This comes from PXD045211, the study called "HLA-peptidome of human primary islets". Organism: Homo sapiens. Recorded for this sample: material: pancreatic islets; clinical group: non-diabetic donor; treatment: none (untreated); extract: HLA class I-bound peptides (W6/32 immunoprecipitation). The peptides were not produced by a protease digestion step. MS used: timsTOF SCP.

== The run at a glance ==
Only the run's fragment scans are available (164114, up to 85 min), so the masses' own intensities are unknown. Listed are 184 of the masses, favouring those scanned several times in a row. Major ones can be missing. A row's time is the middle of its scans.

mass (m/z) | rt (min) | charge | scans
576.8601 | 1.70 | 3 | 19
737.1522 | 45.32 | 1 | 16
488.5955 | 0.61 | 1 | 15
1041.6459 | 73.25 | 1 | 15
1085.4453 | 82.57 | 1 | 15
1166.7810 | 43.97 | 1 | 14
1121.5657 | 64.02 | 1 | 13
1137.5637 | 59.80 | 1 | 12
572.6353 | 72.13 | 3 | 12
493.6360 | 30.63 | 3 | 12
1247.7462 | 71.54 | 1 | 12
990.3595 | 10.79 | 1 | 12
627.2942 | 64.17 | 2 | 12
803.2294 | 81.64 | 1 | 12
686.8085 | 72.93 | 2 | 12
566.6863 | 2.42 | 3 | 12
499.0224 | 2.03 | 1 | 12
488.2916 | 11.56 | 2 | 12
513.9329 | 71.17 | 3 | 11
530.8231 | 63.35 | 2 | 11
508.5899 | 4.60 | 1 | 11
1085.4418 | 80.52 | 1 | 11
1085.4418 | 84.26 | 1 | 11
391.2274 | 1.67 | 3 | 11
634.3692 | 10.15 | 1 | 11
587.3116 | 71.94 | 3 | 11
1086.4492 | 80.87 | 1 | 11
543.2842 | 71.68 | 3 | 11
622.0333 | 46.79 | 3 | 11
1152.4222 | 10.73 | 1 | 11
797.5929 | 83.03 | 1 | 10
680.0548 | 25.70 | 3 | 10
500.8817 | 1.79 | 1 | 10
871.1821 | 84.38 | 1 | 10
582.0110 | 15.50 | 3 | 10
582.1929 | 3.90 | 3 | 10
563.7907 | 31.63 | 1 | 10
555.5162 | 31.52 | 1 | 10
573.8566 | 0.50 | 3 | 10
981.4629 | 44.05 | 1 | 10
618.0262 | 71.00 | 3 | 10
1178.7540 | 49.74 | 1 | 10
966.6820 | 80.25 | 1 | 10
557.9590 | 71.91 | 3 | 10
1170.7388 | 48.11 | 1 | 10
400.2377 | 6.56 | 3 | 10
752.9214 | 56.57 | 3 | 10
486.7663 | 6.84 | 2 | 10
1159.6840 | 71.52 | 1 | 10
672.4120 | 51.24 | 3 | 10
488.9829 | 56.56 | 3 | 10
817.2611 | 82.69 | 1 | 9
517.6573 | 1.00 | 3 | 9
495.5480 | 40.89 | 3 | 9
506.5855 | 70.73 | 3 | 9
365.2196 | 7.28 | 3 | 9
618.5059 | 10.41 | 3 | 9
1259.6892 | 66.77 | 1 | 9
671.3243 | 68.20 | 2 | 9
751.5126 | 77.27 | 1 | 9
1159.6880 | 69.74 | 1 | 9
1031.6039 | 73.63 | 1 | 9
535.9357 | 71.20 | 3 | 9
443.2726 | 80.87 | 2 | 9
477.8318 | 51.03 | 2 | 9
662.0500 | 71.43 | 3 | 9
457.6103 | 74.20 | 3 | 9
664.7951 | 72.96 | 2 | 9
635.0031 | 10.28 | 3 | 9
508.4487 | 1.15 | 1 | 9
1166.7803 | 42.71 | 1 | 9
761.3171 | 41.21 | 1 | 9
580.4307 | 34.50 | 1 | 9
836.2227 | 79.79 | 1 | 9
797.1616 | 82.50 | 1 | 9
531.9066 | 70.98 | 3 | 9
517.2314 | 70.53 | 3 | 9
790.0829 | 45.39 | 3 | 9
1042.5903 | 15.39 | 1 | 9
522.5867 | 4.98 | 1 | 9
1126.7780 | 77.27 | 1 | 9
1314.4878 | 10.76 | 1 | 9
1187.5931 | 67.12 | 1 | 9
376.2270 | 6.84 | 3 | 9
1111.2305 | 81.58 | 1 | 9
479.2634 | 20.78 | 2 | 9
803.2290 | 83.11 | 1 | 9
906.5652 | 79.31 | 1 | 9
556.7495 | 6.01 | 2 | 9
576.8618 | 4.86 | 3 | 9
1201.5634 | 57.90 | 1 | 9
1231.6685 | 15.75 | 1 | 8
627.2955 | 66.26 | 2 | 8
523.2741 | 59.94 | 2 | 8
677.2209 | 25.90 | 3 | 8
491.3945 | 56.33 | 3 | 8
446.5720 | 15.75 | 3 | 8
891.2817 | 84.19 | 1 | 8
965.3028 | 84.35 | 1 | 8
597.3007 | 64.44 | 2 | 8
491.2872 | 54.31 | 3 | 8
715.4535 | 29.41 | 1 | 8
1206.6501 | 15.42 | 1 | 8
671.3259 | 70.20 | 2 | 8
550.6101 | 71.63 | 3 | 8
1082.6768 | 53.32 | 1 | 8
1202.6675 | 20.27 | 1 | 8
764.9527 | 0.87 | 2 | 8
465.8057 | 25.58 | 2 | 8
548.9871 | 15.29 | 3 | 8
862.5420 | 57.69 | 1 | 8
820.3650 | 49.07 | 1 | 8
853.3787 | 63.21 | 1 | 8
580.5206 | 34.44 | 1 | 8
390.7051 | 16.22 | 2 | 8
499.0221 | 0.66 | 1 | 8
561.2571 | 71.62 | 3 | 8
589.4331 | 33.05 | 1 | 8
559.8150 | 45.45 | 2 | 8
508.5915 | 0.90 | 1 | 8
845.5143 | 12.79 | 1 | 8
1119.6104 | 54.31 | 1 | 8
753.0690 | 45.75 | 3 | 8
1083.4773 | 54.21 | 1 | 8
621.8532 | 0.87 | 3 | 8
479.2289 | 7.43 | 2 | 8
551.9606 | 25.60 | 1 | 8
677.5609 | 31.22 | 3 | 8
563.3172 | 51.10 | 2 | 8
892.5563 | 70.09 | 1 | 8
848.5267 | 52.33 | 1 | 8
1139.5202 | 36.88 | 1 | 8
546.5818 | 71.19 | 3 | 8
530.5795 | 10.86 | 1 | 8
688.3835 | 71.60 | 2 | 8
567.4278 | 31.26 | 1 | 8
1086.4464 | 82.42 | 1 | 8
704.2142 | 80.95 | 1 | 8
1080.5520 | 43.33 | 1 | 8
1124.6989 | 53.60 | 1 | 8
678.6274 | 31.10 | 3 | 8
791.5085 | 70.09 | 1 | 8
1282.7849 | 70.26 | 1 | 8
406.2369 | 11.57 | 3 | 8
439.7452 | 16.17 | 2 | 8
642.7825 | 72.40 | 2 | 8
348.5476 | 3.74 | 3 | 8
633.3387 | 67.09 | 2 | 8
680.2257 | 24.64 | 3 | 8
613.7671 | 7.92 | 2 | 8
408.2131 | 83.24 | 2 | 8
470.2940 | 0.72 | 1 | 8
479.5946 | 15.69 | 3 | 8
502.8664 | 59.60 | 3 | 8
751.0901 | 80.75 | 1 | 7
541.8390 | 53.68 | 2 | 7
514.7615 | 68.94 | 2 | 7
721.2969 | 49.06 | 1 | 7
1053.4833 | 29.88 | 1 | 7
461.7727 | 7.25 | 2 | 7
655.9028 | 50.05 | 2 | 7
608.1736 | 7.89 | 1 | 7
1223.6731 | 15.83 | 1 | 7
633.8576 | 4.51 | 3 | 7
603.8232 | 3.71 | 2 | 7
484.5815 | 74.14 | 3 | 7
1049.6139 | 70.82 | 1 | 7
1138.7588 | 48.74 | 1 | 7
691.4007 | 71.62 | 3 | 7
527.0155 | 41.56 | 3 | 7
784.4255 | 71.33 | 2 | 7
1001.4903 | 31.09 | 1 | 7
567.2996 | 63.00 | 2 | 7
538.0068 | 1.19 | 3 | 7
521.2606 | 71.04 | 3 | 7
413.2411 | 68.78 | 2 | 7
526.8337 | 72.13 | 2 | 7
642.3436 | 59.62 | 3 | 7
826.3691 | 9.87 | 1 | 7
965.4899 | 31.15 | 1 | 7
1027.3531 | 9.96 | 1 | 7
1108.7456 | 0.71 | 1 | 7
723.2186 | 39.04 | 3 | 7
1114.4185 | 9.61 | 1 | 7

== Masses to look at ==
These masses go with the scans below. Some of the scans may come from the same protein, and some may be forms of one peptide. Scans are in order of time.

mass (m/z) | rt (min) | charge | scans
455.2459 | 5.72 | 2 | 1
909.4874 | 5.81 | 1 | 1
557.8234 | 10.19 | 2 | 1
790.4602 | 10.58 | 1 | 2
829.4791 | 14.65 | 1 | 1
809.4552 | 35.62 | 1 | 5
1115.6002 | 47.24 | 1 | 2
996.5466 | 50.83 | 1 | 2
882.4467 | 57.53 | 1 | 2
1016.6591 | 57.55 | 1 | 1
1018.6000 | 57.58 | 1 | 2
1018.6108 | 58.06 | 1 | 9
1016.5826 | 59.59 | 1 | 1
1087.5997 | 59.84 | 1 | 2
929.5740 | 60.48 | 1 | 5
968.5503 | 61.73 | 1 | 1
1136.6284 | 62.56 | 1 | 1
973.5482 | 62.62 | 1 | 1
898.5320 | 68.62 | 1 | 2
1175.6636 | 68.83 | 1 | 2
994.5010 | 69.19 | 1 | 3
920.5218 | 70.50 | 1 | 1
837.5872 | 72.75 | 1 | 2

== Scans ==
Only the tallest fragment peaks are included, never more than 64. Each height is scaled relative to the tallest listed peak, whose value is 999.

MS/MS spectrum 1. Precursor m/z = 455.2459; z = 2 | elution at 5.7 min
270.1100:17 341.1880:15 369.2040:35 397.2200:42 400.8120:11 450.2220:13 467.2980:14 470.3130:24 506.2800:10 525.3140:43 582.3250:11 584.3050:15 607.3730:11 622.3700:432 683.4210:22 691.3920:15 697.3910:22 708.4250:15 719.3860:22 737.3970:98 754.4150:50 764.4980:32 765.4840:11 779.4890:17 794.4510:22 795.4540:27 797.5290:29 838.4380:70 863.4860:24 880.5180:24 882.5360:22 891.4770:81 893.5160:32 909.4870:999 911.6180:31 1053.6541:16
Assigned peaks: y4 397.2200 | y5 525.3140 | y6 622.3700 | y7 737.3970 | y7++ 369.2040 | y8 838.4380 | b6 584.3050 | b7 697.3910 | b8 754.4150 | y7-H2O 719.3860 | b3-H2O 270.1100 | precursor 909.4870 | internal-DPK 341.1880 | internal-PKAIG 467.2980
What it could be:
  ATDPKAIGH - firm, 99%
Protein: V-type proton ATPase 21 kDa proteolipid subunit c'' (ATP6V0B, Q99437)

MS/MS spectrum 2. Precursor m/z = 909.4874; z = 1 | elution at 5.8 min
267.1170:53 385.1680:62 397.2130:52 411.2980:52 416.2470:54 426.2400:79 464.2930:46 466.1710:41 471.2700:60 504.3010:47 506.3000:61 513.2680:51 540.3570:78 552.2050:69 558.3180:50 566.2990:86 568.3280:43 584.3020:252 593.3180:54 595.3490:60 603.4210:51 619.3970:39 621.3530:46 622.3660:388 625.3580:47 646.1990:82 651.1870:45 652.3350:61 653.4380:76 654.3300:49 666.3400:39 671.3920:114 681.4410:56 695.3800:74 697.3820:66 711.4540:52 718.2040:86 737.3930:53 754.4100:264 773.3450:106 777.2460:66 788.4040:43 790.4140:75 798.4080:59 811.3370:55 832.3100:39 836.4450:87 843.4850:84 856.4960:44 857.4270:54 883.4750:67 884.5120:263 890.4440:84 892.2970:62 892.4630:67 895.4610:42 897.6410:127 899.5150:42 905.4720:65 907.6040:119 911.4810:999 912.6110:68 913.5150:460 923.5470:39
Same neutral mass as scan 1, at another charge and at about the same time. The peaks in common include scan 1's b6, b7, b8, y4, y6 and y7.
Assigned peaks: y4 397.2130 | y6 622.3660 | y7 737.3930 | b4 385.1680 | b5 513.2680 | b6 584.3020 | b7 697.3820 | b8 754.4100 | b6-H2O 566.2990 | precursor-NH3 892.4630
What it could be:
  ATDPKAIGH - firm, 99%
Protein: V-type proton ATPase 21 kDa proteolipid subunit c'' (ATP6V0B, Q99437)

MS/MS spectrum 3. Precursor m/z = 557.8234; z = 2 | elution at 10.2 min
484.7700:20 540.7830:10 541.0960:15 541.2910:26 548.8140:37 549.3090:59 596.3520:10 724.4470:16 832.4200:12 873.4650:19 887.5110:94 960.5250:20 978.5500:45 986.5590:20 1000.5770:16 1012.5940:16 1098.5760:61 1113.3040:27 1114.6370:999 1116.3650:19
Assigned peaks: y5 596.3520 | y6 724.4470 | y7 887.5110 | b8++ 484.7700 | precursor-H2O++ 548.8140 | precursor-NH3++ 549.3090 | precursor 1114.6370
What it could be:
  NIYKNVVHK - firm, 99%
Protein: 5'-3' exoribonuclease 2 (XRN2, Q9H0D6)

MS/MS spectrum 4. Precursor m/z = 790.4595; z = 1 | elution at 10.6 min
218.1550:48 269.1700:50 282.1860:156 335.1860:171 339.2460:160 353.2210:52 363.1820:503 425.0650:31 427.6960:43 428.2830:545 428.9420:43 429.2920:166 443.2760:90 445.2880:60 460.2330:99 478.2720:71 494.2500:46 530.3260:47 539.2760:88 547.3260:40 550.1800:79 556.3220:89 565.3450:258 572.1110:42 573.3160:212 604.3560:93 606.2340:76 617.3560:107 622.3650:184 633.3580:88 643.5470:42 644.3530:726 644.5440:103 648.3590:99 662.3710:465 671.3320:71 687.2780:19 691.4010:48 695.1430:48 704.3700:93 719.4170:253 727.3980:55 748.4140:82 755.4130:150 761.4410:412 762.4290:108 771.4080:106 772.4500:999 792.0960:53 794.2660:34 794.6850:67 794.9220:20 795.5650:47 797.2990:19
Assigned peaks: y2 218.1550 | y4 428.2830 | y5 565.3450 | y6 622.3650 | y7 719.4170 | b4 363.1820 | b5 460.2330 | b6 573.3160 | b7 644.3530 | a4 335.1860 | precursor-H2O 772.4500 | internal-PLA 282.1860 | y4 isotope 429.2920
What it could be:
  APGHPLAK - firm, 99%
Protein: Choline/ethanolamine transporter FLVCR1 (FLVCR1, Q9Y5Y0)

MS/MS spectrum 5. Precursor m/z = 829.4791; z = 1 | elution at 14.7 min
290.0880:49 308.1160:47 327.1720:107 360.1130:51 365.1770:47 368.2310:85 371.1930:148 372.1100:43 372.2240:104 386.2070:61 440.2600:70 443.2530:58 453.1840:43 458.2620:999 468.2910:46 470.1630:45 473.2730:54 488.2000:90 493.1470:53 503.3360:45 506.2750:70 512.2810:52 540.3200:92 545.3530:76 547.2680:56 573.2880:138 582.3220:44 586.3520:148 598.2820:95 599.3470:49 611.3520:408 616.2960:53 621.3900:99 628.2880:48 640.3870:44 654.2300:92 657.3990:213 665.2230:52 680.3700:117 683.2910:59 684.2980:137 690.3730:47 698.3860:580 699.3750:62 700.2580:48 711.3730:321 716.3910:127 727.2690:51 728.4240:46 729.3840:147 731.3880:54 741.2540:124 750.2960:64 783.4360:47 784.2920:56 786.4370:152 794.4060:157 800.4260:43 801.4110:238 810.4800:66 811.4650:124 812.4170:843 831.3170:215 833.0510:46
Assigned peaks: y5 458.2620 | y6 586.3520 | y7 657.3990 | y8 728.4240 | b4 372.2240 | b6 540.3200 | b7 611.3520 | b8 698.3860 | y5-H2O 440.2600 | y7-NH3 640.3870 | b8-H2O 680.3700 | precursor-H2O 811.4650 | internal-PAAS 327.1720 | internal-AAKP 368.2310
What it could be:
  TAAKPAASI - firm, 99%
Protein: BUB3-interacting and GLEBS motif-containing protein ZNF207 (ZNF207, O43670)

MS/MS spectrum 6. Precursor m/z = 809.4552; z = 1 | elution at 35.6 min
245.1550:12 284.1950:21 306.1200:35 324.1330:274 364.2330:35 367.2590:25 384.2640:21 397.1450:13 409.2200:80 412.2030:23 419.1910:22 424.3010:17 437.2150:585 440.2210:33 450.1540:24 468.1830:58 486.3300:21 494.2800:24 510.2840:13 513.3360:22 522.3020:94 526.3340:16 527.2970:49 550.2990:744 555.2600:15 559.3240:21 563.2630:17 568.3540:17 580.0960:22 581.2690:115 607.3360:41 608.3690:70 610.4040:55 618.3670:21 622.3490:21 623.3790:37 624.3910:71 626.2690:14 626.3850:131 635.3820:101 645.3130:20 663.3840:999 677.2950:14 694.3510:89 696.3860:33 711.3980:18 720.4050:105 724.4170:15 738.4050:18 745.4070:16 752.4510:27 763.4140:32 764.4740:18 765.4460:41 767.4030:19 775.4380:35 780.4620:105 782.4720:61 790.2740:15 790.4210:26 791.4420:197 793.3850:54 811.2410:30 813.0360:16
Assigned peaks: y5 486.3300 | b3 324.1330 | b4 437.2150 | b5 550.2990 | b6 663.3840 | b7 720.4050 | a4 409.2200 | a5 522.3020 | a6 635.3820 | precursor-H2O 791.4420 | internal-LLG 284.1950 | internal-HLL 364.2330
What it could be:
  GEHLLLGA - fair, 70%
  ADHLLLQ - speculative, 25%
The fragments do not clearly separate these candidates.
Protein: Hepatocyte nuclear factor 4-alpha (HNF4A, P41235) (or a close relative), if the peptide is right

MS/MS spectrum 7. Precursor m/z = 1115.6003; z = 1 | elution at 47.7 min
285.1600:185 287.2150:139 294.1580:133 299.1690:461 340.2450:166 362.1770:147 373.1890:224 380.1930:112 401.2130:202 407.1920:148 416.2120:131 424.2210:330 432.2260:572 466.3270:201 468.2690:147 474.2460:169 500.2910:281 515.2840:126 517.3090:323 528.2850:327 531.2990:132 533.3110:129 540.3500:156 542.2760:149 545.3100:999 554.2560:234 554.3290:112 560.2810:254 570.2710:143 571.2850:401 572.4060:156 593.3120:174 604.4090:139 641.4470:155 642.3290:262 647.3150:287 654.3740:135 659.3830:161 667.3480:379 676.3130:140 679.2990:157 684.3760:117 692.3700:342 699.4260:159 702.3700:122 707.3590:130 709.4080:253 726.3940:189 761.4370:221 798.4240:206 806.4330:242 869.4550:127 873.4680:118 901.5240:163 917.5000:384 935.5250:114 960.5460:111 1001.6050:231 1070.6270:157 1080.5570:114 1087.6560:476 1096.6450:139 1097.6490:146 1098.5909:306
Assigned peaks: y3 424.2210 | y4 571.2850 | y5 684.3760 | y6 798.4240 | y7 869.4550 | b4 432.2260 | b5 545.3100 | b6 692.3700 | b7 806.4330 | y4-NH3 554.2560 | y5-NH3 667.3480 | b5-NH3 528.2850 | b8-NH3 917.5000 | a5 517.3090 | internal-VAN 285.1600 | internal-ANL 299.1690
What it could be:
  FVANLFNKY - firm, 99%
Protein: Plastin-3 (PLS3, P13797)

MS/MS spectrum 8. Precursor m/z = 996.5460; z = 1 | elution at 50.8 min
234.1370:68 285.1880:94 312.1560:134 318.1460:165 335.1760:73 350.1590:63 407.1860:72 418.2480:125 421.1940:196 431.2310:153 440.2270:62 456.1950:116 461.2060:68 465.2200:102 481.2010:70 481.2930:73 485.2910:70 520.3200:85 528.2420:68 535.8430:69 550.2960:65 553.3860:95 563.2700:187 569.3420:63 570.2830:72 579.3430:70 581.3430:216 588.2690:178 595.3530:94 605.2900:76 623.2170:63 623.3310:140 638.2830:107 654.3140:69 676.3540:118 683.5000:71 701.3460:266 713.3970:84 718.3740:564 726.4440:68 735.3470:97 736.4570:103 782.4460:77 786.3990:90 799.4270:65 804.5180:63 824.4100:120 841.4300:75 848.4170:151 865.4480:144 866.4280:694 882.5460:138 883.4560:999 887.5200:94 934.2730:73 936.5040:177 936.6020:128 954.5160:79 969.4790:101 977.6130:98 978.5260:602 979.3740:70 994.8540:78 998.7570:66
Assigned peaks: y5 623.3310 | y6 786.3990 | y7 883.4560 | b4 431.2310 | b6 718.3740 | b7 865.4480 | y7-NH3 866.4280 | b6-NH3 701.3460 | b7-NH3 848.4170 | precursor-H2O 978.5260 | internal-PYG 318.1460 | internal-PYGMR 605.2900
What it could be:
  IPYGMRFI - firm, 99%
Protein: Ras GTPase-activating-like protein IQGAP1 (IQGAP1, P46940)

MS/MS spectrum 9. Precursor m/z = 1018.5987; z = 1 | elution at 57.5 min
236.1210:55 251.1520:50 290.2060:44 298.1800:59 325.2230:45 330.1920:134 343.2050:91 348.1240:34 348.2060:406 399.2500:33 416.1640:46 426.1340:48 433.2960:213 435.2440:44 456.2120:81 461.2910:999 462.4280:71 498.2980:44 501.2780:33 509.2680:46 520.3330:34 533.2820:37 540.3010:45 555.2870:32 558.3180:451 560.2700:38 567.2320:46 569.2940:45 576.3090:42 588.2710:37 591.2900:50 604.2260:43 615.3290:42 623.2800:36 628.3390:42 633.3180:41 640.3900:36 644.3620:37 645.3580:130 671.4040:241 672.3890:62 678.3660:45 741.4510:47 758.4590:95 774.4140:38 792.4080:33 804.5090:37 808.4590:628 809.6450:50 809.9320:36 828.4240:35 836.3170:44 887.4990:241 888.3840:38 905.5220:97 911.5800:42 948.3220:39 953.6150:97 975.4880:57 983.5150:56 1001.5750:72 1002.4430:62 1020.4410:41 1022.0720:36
Assigned peaks: y6 671.4040 | y7 808.4590 | y8 905.5220 | b3 348.2060 | b4 461.2910 | b6 645.3580 | b7 758.4590 | b8 887.4990 | y5-H2O 540.3010 | a4 433.2960 | precursor-NH3 1001.5750 | internal-HL 251.1520 | internal-LPS 298.1800 | internal-HLPS 435.2440
What it could be:
  LPHLPSLEI - firm, 99%
Protein: 5'-3' exoribonuclease 2 (XRN2, Q9H0D6)

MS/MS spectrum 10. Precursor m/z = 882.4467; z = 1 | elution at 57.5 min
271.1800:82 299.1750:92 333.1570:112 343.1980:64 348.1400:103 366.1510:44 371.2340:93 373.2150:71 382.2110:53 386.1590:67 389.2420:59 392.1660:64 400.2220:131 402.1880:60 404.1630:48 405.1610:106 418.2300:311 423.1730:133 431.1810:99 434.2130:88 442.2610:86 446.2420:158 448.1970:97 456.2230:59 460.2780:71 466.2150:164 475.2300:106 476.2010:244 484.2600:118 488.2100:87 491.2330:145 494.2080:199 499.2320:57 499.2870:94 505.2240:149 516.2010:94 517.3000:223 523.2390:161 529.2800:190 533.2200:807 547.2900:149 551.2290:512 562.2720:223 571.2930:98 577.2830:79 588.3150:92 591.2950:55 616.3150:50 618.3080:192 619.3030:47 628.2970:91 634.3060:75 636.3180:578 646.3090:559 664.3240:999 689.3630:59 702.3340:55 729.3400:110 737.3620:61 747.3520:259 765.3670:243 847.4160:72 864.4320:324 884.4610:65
Assigned peaks: y4 389.2420 | y5 460.2780 | y6 517.3000 | b3 366.1510 | b4 423.1730 | b5 494.2080 | b6 551.2290 | b7 664.3240 | b8 765.3670 | y4-H2O 371.2340 | y5-H2O 442.2610 | y6-H2O 499.2870 | b4-H2O 405.1610 | b5-H2O 476.2010 | b6-H2O 533.2200 | b7-H2O 646.3090 | b8-H2O 747.3520 | a5 466.2150 | a6 523.2390 | a7 636.3180 | a8 737.3620 | precursor-H2O 864.4320 | internal-GAGL 299.1750 | internal-FGAG 333.1570 | internal-AGLT 343.1980
What it could be:
  SMFGAGLTV - firm, 99%
Protein: V-type proton ATPase 21 kDa proteolipid subunit c'' (ATP6V0B, Q99437)

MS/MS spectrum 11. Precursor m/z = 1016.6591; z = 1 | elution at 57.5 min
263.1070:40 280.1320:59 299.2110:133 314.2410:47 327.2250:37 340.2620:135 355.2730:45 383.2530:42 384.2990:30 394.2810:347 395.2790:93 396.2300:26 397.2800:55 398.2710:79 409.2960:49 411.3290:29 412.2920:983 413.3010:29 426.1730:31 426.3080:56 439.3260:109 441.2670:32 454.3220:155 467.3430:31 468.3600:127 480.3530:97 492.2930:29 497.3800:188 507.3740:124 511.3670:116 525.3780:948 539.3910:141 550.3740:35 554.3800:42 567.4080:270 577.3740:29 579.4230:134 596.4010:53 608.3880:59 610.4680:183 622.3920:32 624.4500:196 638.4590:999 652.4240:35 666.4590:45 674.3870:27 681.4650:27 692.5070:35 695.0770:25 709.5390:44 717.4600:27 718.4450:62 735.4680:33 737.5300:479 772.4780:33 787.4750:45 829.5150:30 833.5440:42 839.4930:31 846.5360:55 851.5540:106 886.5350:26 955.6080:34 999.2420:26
Assigned peaks: y2 280.1320 | y4 492.2930 | y6 718.4450 | y7 846.5360 | b3 299.2110 | b4 412.2920 | b5 525.3780 | b6 638.4590 | b7 737.5300 | b8 851.5540 | y7-NH3 829.5150 | b4-H2O 394.2810 | b4-NH3 395.2790 | b5-H2O 507.3740 | b8-H2O 833.5440 | a4 384.2990 | a5 497.3800 | a6 610.4680 | a7 709.5390 | internal-LIL 340.2620 | internal-KLI 355.2730 | internal-AKLI 426.3080 | internal-LILV 439.3260 | internal-KLIL 468.3600 | b4 isotope 413.3010
What it could be:
  VAKLILVNF - firm, 99%
Protein: E3 ubiquitin-protein ligase ARIH2 (ARIH2, O95376)

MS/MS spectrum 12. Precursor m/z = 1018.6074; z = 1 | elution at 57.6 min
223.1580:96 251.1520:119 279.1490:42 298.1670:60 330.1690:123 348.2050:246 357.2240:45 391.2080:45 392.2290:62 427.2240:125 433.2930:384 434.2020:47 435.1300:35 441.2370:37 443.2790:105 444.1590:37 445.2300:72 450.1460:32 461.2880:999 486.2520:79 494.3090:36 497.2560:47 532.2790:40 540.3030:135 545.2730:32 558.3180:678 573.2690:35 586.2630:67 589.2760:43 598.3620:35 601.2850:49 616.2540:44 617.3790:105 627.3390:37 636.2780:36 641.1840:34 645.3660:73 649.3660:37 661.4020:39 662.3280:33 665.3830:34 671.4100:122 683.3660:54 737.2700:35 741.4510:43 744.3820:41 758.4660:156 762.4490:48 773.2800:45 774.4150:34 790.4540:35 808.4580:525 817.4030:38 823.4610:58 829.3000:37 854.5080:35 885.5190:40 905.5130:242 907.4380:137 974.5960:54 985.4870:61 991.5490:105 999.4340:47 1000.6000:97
The same precursor as scan 9 and at about the same time. The peaks in common include that scan's b3, b4, b6, b7, y6, y7 and y8.
Assigned peaks: y6 671.4100 | y7 808.4580 | y8 905.5130 | b3 348.2050 | b4 461.2880 | b6 645.3660 | b7 758.4660 | y5-H2O 540.3030 | y7-H2O 790.4540 | b4-H2O 443.2790 | b6-H2O 627.3390 | a4 433.2930 | a6 617.3790 | precursor-H2O 1000.6000 | internal-HL-CO 223.1580 | internal-HL 251.1520 | internal-SLE 330.1690 | internal-PSLE 427.2240
What it could be:
  LPHLPSLEI - firm, 99%
Protein: 5'-3' exoribonuclease 2 (XRN2, Q9H0D6)

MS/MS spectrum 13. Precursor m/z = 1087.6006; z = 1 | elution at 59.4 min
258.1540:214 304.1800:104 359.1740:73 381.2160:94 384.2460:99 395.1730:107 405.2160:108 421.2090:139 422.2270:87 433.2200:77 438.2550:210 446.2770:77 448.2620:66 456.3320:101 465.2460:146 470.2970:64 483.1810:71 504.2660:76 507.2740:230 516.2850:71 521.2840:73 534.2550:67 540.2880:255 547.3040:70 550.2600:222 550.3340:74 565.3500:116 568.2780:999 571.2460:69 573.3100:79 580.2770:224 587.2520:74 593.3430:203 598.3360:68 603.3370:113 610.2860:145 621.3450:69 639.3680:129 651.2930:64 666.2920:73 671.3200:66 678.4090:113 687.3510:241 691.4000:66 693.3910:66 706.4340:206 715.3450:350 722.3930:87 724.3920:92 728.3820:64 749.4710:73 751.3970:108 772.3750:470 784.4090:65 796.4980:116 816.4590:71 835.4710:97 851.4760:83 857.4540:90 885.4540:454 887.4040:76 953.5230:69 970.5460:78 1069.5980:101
Assigned peaks: b3 421.2090 | b4 568.2780 | b5 715.3450 | b6 772.3750 | b7 885.4540 | a4 540.2880 | a5 687.3510 | a7 857.4540 | internal-EKF 405.2160 | internal-FFGL 465.2460
What it could be:
  YEKFFGLLA - firm, 99%
Protein: Pre-mRNA-splicing factor CWC22 homolog (CWC22, Q9HCG8)

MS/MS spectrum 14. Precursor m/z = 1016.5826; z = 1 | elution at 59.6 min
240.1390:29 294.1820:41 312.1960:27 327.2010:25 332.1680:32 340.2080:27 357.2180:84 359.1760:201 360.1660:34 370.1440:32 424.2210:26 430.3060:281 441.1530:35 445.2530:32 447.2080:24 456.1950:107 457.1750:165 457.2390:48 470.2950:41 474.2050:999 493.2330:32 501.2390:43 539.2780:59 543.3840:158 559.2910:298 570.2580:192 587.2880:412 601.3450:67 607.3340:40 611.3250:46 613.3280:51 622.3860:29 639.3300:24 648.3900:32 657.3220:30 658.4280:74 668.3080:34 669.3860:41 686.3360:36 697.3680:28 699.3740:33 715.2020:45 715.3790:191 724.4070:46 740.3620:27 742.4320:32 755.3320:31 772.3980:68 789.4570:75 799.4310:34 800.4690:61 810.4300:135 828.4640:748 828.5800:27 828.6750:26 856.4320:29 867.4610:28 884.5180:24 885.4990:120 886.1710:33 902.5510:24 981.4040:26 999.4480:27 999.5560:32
Assigned peaks: y4 430.3060 | y5 543.3840 | y6 658.4280 | y7 789.4570 | y8 902.5510 | b3 359.1760 | b4 474.2050 | b5 587.2880 | b6 715.3790 | b7 828.4640 | b8 885.4990 | y8-H2O 884.5180 | b4-H2O 456.1950 | b4-NH3 457.1750 | b5-NH3 570.2580 | b6-H2O 697.3680 | b8-H2O 867.4610 | a5 559.2910 | a7 800.4690 | precursor-NH3 999.5560 | internal-DIK 357.2180 | internal-LMD 360.1660 | internal-DIKI 470.2950
What it could be:
  NLMDIKIGL - good, 90%
  NIMDIKIGL - speculative, 5%
Leucine and isoleucine cannot be told apart here.
Protein: Ras GTPase-activating-like protein IQGAP1 (IQGAP1, P46940) (or a close relative)

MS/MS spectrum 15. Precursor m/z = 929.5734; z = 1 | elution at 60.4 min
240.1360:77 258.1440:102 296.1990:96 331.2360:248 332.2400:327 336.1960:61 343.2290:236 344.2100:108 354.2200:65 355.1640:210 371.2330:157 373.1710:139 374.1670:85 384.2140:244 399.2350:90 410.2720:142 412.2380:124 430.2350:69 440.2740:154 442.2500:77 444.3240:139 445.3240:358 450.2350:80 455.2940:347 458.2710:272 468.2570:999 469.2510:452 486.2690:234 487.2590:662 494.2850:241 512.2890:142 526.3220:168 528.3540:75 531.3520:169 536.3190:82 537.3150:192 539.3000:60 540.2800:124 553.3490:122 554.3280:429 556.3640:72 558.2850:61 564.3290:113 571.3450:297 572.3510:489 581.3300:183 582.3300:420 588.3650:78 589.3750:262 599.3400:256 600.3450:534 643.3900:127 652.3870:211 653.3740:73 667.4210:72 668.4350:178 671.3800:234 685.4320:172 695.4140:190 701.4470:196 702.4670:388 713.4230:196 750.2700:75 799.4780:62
Assigned peaks: y3 331.2360 | y4 444.3240 | y7 701.4470 | b4 373.1710 | b5 486.2690 | b6 599.3400 | b4-H2O 355.1640 | b5-H2O 468.2570 | b6-H2O 581.3300 | b7-H2O 652.3870 | a3 258.1440 | a6 571.3450 | internal-LGSL 371.2330
What it could be:
  DLGSLLAKL - good, 85%

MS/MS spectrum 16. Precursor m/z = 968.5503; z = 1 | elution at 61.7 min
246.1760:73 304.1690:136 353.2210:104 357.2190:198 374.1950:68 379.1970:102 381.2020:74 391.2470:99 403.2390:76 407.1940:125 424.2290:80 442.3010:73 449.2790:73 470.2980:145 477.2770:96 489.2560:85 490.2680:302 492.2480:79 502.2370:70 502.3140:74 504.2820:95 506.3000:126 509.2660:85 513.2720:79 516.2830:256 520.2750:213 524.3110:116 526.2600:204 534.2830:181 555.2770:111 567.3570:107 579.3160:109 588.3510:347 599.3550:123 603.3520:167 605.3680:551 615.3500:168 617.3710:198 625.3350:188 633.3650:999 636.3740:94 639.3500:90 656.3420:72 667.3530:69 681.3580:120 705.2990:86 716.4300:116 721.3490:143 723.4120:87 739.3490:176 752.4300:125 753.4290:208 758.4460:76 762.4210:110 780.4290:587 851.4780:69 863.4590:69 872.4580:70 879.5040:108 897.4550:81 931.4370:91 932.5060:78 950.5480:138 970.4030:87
Assigned peaks: y6 579.3160 | b4 477.2770 | b5 534.2830 | b6 633.3650 | b7 780.4290 | b8 879.5040 | b5-H2O 516.2830 | b6-H2O 615.3500 | b7-H2O 762.4210 | a4 449.2790 | a5 506.3000 | a6 605.3680 | a7 752.4300 | precursor-H2O 950.5480 | internal-GVF 304.1690 | internal-GVFV 403.2390 | internal-YSGV 407.1940
What it could be:
  LLYSGVFVA - firm, 99%
Protein: V-type proton ATPase 21 kDa proteolipid subunit c'' (ATP6V0B, Q99437)

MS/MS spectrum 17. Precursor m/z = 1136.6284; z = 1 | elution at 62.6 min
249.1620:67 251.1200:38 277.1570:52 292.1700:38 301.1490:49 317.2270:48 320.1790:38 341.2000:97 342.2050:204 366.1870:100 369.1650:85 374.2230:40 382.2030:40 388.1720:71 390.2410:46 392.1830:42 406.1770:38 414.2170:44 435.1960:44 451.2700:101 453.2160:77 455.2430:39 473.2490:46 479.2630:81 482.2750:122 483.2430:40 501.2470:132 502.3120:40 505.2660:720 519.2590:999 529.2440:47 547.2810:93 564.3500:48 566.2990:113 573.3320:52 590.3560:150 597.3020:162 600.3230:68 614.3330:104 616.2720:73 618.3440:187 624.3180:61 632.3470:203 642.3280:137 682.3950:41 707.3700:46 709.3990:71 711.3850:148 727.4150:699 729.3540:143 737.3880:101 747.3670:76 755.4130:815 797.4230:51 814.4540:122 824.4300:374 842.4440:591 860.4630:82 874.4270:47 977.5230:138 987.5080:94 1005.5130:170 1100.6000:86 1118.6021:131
Assigned peaks: y3 382.2030 | y4 519.2590 | y5 632.3470 | y6 747.3670 | y7 860.4630 | b2 277.1570 | b3 390.2410 | b4 505.2660 | b5 618.3440 | b6 755.4130 | b7 842.4440 | b8 1005.5130 | y4-H2O 501.2470 | y5-H2O 614.3330 | y6-H2O 729.3540 | b6-H2O 737.3880 | b7-H2O 824.4300 | b8-H2O 987.5080 | a2 249.1620 | a5 590.3560 | a6 727.4150 | a7 814.4540 | a8 977.5230 | precursor-H2O 1118.6021 | internal-LLD 342.2050 | internal-DLHS 453.2160 | internal-LDLH 479.2630
What it could be:
  YLLDLHSYL - good, 90%
Protein: E3 ubiquitin-protein ligase MARCHF6 (MARCHF6, O60337)

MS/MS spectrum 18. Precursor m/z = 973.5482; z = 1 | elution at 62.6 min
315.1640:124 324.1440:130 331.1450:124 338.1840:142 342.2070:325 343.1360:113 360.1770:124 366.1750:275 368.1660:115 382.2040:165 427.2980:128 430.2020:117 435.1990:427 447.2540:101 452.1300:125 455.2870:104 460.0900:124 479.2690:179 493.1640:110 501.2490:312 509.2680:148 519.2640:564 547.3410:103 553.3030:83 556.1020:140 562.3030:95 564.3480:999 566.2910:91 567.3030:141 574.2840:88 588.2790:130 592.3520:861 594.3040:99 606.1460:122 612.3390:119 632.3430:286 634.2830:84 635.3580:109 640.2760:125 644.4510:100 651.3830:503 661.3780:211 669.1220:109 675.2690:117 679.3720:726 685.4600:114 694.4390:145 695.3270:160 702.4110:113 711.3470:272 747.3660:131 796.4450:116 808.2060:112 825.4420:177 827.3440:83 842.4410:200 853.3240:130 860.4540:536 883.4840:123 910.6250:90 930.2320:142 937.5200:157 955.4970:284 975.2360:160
Compared with scan 17, this peptide measures about 163.08 Da lighter. Recurring here: scan 17's y3, y4, y5, y6 and y7. Shifted by that mass: that scan's b7 to 679.3720 (b6 here), b8 to 842.4410 (b7 here).
Assigned peaks: y3 382.2040 | y4 519.2640 | y5 632.3430 | y6 747.3660 | y7 860.4540 | b3 342.2070 | b4 455.2870 | b5 592.3520 | b6 679.3720 | b7 842.4410 | y4-H2O 501.2490 | b6-H2O 661.3780 | a4 427.2980 | a5 564.3480 | a6 651.3830 | precursor-H2O 955.4970 | internal-LHS 338.1840 | internal-DLH 366.1750 | internal-LDLH 479.2690
What it could be:
  LLDLHSYL - firm, 99%
Protein: E3 ubiquitin-protein ligase MARCHF6 (MARCHF6, O60337)

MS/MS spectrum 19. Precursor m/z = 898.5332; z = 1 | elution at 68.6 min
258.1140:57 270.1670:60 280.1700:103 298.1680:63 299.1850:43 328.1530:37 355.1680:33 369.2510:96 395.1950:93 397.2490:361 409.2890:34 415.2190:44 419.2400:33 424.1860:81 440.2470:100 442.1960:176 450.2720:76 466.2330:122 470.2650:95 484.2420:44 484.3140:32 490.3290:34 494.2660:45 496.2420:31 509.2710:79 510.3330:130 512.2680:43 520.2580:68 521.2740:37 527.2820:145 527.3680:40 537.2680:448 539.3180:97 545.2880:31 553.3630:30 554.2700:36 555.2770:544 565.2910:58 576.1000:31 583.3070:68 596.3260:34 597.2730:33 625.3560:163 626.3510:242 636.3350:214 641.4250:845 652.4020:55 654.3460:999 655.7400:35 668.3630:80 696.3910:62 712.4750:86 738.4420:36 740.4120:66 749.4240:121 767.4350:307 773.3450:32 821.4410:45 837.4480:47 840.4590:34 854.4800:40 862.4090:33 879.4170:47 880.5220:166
Assigned peaks: y6 641.4250 | y7 712.4750 | b3 258.1140 | b4 355.1680 | b5 442.1960 | b6 555.2770 | b7 654.3460 | b8 767.4350 | b5-H2O 424.1860 | b6-H2O 537.2680 | b7-H2O 636.3350 | b8-H2O 749.4240 | a6 527.2820 | a7 626.3510 | precursor-H2O 880.5220 | internal-PSLV 397.2490 | internal-PSLVL 510.3330
What it could be:
  DAAPSLVLI - firm, 99%
Protein: Zinc finger protein 408 (ZNF408, Q9H9D4)

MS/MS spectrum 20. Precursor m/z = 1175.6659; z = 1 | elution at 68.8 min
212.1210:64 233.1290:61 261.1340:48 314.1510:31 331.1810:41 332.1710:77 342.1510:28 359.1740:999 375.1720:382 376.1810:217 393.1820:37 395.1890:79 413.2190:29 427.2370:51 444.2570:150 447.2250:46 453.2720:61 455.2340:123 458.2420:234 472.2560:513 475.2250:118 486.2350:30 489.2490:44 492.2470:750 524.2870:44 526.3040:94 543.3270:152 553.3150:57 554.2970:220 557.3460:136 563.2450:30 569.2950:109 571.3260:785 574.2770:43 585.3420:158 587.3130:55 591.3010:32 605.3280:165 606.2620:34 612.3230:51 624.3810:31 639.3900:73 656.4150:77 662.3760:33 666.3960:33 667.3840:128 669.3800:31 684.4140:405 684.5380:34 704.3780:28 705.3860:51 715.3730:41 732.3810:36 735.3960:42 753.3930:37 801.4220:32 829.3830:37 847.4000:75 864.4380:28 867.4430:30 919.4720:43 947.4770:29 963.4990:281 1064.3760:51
Assigned peaks: y3 395.1890 | y4 492.2470 | y5 605.3280 | y8 963.4990 | b5 571.3260 | b6 684.4140 | b5-H2O 553.3150 | b5-NH3 554.2970 | b6-H2O 666.3960 | b6-NH3 667.3840 | a5 543.3270 | a6 656.4150 | internal-PNF 359.1740 | internal-PYN 375.1720 | internal-LPNF 472.2560 | internal-PNFLPY 732.3810
What it could be:
  VLPNFLPYNV - good, 90%
Protein: E3 ubiquitin-protein ligase MARCHF6 (MARCHF6, O60337)

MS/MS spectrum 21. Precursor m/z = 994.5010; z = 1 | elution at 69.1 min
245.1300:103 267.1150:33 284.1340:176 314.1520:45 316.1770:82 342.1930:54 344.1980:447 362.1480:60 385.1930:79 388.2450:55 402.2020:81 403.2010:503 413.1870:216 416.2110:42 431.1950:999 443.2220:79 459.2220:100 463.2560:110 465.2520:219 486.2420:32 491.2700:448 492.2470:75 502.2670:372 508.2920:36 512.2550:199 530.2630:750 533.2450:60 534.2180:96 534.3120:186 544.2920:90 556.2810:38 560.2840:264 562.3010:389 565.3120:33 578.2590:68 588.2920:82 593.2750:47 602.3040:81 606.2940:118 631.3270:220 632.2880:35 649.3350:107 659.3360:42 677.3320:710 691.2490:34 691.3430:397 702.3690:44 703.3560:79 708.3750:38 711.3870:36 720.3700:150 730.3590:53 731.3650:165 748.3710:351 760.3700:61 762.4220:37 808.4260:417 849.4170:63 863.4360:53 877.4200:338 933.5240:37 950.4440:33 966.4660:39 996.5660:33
Assigned peaks: y6 711.3870 | y7 808.4260 | b4 431.1950 | b5 530.2630 | b6 677.3320 | b7 748.3710 | b8 877.4200 | b4-H2O 413.1870 | b5-H2O 512.2550 | b6-H2O 659.3360 | b7-H2O 730.3590 | a4 403.2010 | a5 502.2670 | a6 649.3350 | a7 720.3700 | a8 849.4170 | internal-PF 245.1300 | internal-PFV 344.1980 | internal-FVFA 465.2520 | internal-PFVF 491.2700 | internal-PFVFA 562.3010 | internal-PFVFAE 691.3430
What it could be:
  DAPFVFAEV - firm, 99%
Protein: Coagulation factor XIII A chain (F13A1, P00488) (or a close relative)

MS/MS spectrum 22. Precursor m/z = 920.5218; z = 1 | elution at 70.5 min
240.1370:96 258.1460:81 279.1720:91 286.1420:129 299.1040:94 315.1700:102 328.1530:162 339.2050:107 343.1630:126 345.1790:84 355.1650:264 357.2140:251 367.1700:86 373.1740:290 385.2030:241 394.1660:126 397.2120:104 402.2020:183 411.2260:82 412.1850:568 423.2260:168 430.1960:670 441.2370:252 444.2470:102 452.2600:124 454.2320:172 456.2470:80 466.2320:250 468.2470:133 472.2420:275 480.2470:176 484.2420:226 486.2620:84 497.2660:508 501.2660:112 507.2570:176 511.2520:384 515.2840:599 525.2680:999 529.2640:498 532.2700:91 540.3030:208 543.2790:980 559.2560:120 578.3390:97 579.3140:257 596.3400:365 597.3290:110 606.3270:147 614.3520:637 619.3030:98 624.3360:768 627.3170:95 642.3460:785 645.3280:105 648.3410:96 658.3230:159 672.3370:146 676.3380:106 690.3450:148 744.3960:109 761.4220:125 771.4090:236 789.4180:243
Assigned peaks: y2 279.1720 | b3 286.1420 | b4 343.1630 | b5 430.1960 | b6 543.2790 | b7 642.3460 | b8 789.4180 | b5-H2O 412.1850 | b6-H2O 525.2680 | b7-H2O 624.3360 | b8-H2O 771.4090 | a3 258.1460 | a4 315.1700 | a5 402.2020 | a6 515.2840 | a7 614.3520 | a8 761.4220 | internal-GSLV 357.2140 | internal-LDGS 373.1740
What it could be:
  GLDGSLVFL - good, 95%
Protein: E3 ubiquitin-protein ligase MARCHF6 (MARCHF6, O60337)

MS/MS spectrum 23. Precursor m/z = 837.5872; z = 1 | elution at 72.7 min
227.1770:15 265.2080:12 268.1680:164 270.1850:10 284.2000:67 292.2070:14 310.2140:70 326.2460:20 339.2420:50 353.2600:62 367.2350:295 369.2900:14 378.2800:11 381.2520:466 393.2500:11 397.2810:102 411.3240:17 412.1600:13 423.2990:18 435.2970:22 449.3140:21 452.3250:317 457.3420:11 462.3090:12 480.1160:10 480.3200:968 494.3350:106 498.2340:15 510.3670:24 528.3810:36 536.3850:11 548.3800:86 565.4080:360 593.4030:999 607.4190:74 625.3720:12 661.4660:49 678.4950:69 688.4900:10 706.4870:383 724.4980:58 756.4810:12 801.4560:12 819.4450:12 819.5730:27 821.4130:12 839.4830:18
Assigned peaks: y4 457.3420 | y5 528.3810 | b3 310.2140 | b4 381.2520 | b5 480.3200 | b6 593.4030 | b7 706.4870 | y2-H2O 227.1770 | b5-H2O 462.3090 | b7-H2O 688.4900 | a4 353.2600 | a5 452.3250 | a6 565.4080 | a7 678.4950 | precursor-H2O 819.5730 | internal-VLA 284.2000 | internal-VIL 326.2460 | internal-LAVI 397.2810
What it could be:
  PVLAVILI - fair, 70%
  LPVAVLLI - speculative, 20%
The fragments do not clearly separate these candidates.

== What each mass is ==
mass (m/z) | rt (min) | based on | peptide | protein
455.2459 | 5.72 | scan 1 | ATDPKAIGH | ATP6V0B
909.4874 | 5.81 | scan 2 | ATDPKAIGH | ATP6V0B
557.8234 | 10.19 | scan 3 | NIYKNVVHK | XRN2
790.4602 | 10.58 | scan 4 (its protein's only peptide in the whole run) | APGHPLAK | FLVCR1 (rests on one peptide)
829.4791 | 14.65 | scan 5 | TAAKPAASI | ZNF207
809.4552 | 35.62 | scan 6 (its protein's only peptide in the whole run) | GEHLLLGA (uncertain) | HNF4A (or a close relative), if the peptide is right (rests on one peptide)
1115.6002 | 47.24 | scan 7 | FVANLFNKY | PLS3
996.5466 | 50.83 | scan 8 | IPYGMRFI | IQGAP1
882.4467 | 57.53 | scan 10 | SMFGAGLTV | ATP6V0B
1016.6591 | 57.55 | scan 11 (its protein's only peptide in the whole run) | VAKLILVNF | ARIH2 (rests on one peptide)
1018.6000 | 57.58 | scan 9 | LPHLPSLEI | XRN2
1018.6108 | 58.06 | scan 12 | LPHLPSLEI | XRN2
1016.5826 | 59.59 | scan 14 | NLMDIKIGL | IQGAP1 (or a close relative)
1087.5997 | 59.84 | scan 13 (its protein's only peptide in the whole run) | YEKFFGLLA | CWC22 (rests on one peptide)
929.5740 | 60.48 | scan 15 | DLGSLLAKL | -
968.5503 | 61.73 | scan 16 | LLYSGVFVA | ATP6V0B
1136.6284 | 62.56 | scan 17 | YLLDLHSYL | MARCHF6
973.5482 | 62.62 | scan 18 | LLDLHSYL | MARCHF6
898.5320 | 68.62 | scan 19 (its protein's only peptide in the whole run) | DAAPSLVLI | ZNF408 (rests on one peptide)
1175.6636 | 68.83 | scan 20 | VLPNFLPYNV | MARCHF6
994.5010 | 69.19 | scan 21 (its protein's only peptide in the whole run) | DAPFVFAEV | F13A1 (or a close relative) (rests on one peptide)
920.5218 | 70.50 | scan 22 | GLDGSLVFL | MARCHF6
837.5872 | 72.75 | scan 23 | PVLAVILI (uncertain) | -

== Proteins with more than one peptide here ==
- Scans 1, 2, 10 and 16: 3 peptides of V-type proton ATPase 21 kDa proteolipid subunit c'' (ATP6V0B, Q99437). These scans cover residues 6-14, 120-128 and 136-144 of its 205 residues.
- Scans 3, 9 and 12: 2 peptides of 5'-3' exoribonuclease 2 (XRN2, Q9H0D6). These scans cover residues 347-355 and 365-373 of its 950 residues.
- Scans 8 and 14: 2 peptides of Ras GTPase-activating-like protein IQGAP1 (IQGAP1, P46940). These scans cover residues 911-919 and 1156-1163 of its 1657 residues. 1 of the peptides could also come from a close relative.
- Scans 17, 18, 20 and 22: 4 peptides of E3 ubiquitin-protein ligase MARCHF6 (MARCHF6, O60337). These scans cover residues 279-287, 505-514 and 562-570 of its 910 residues.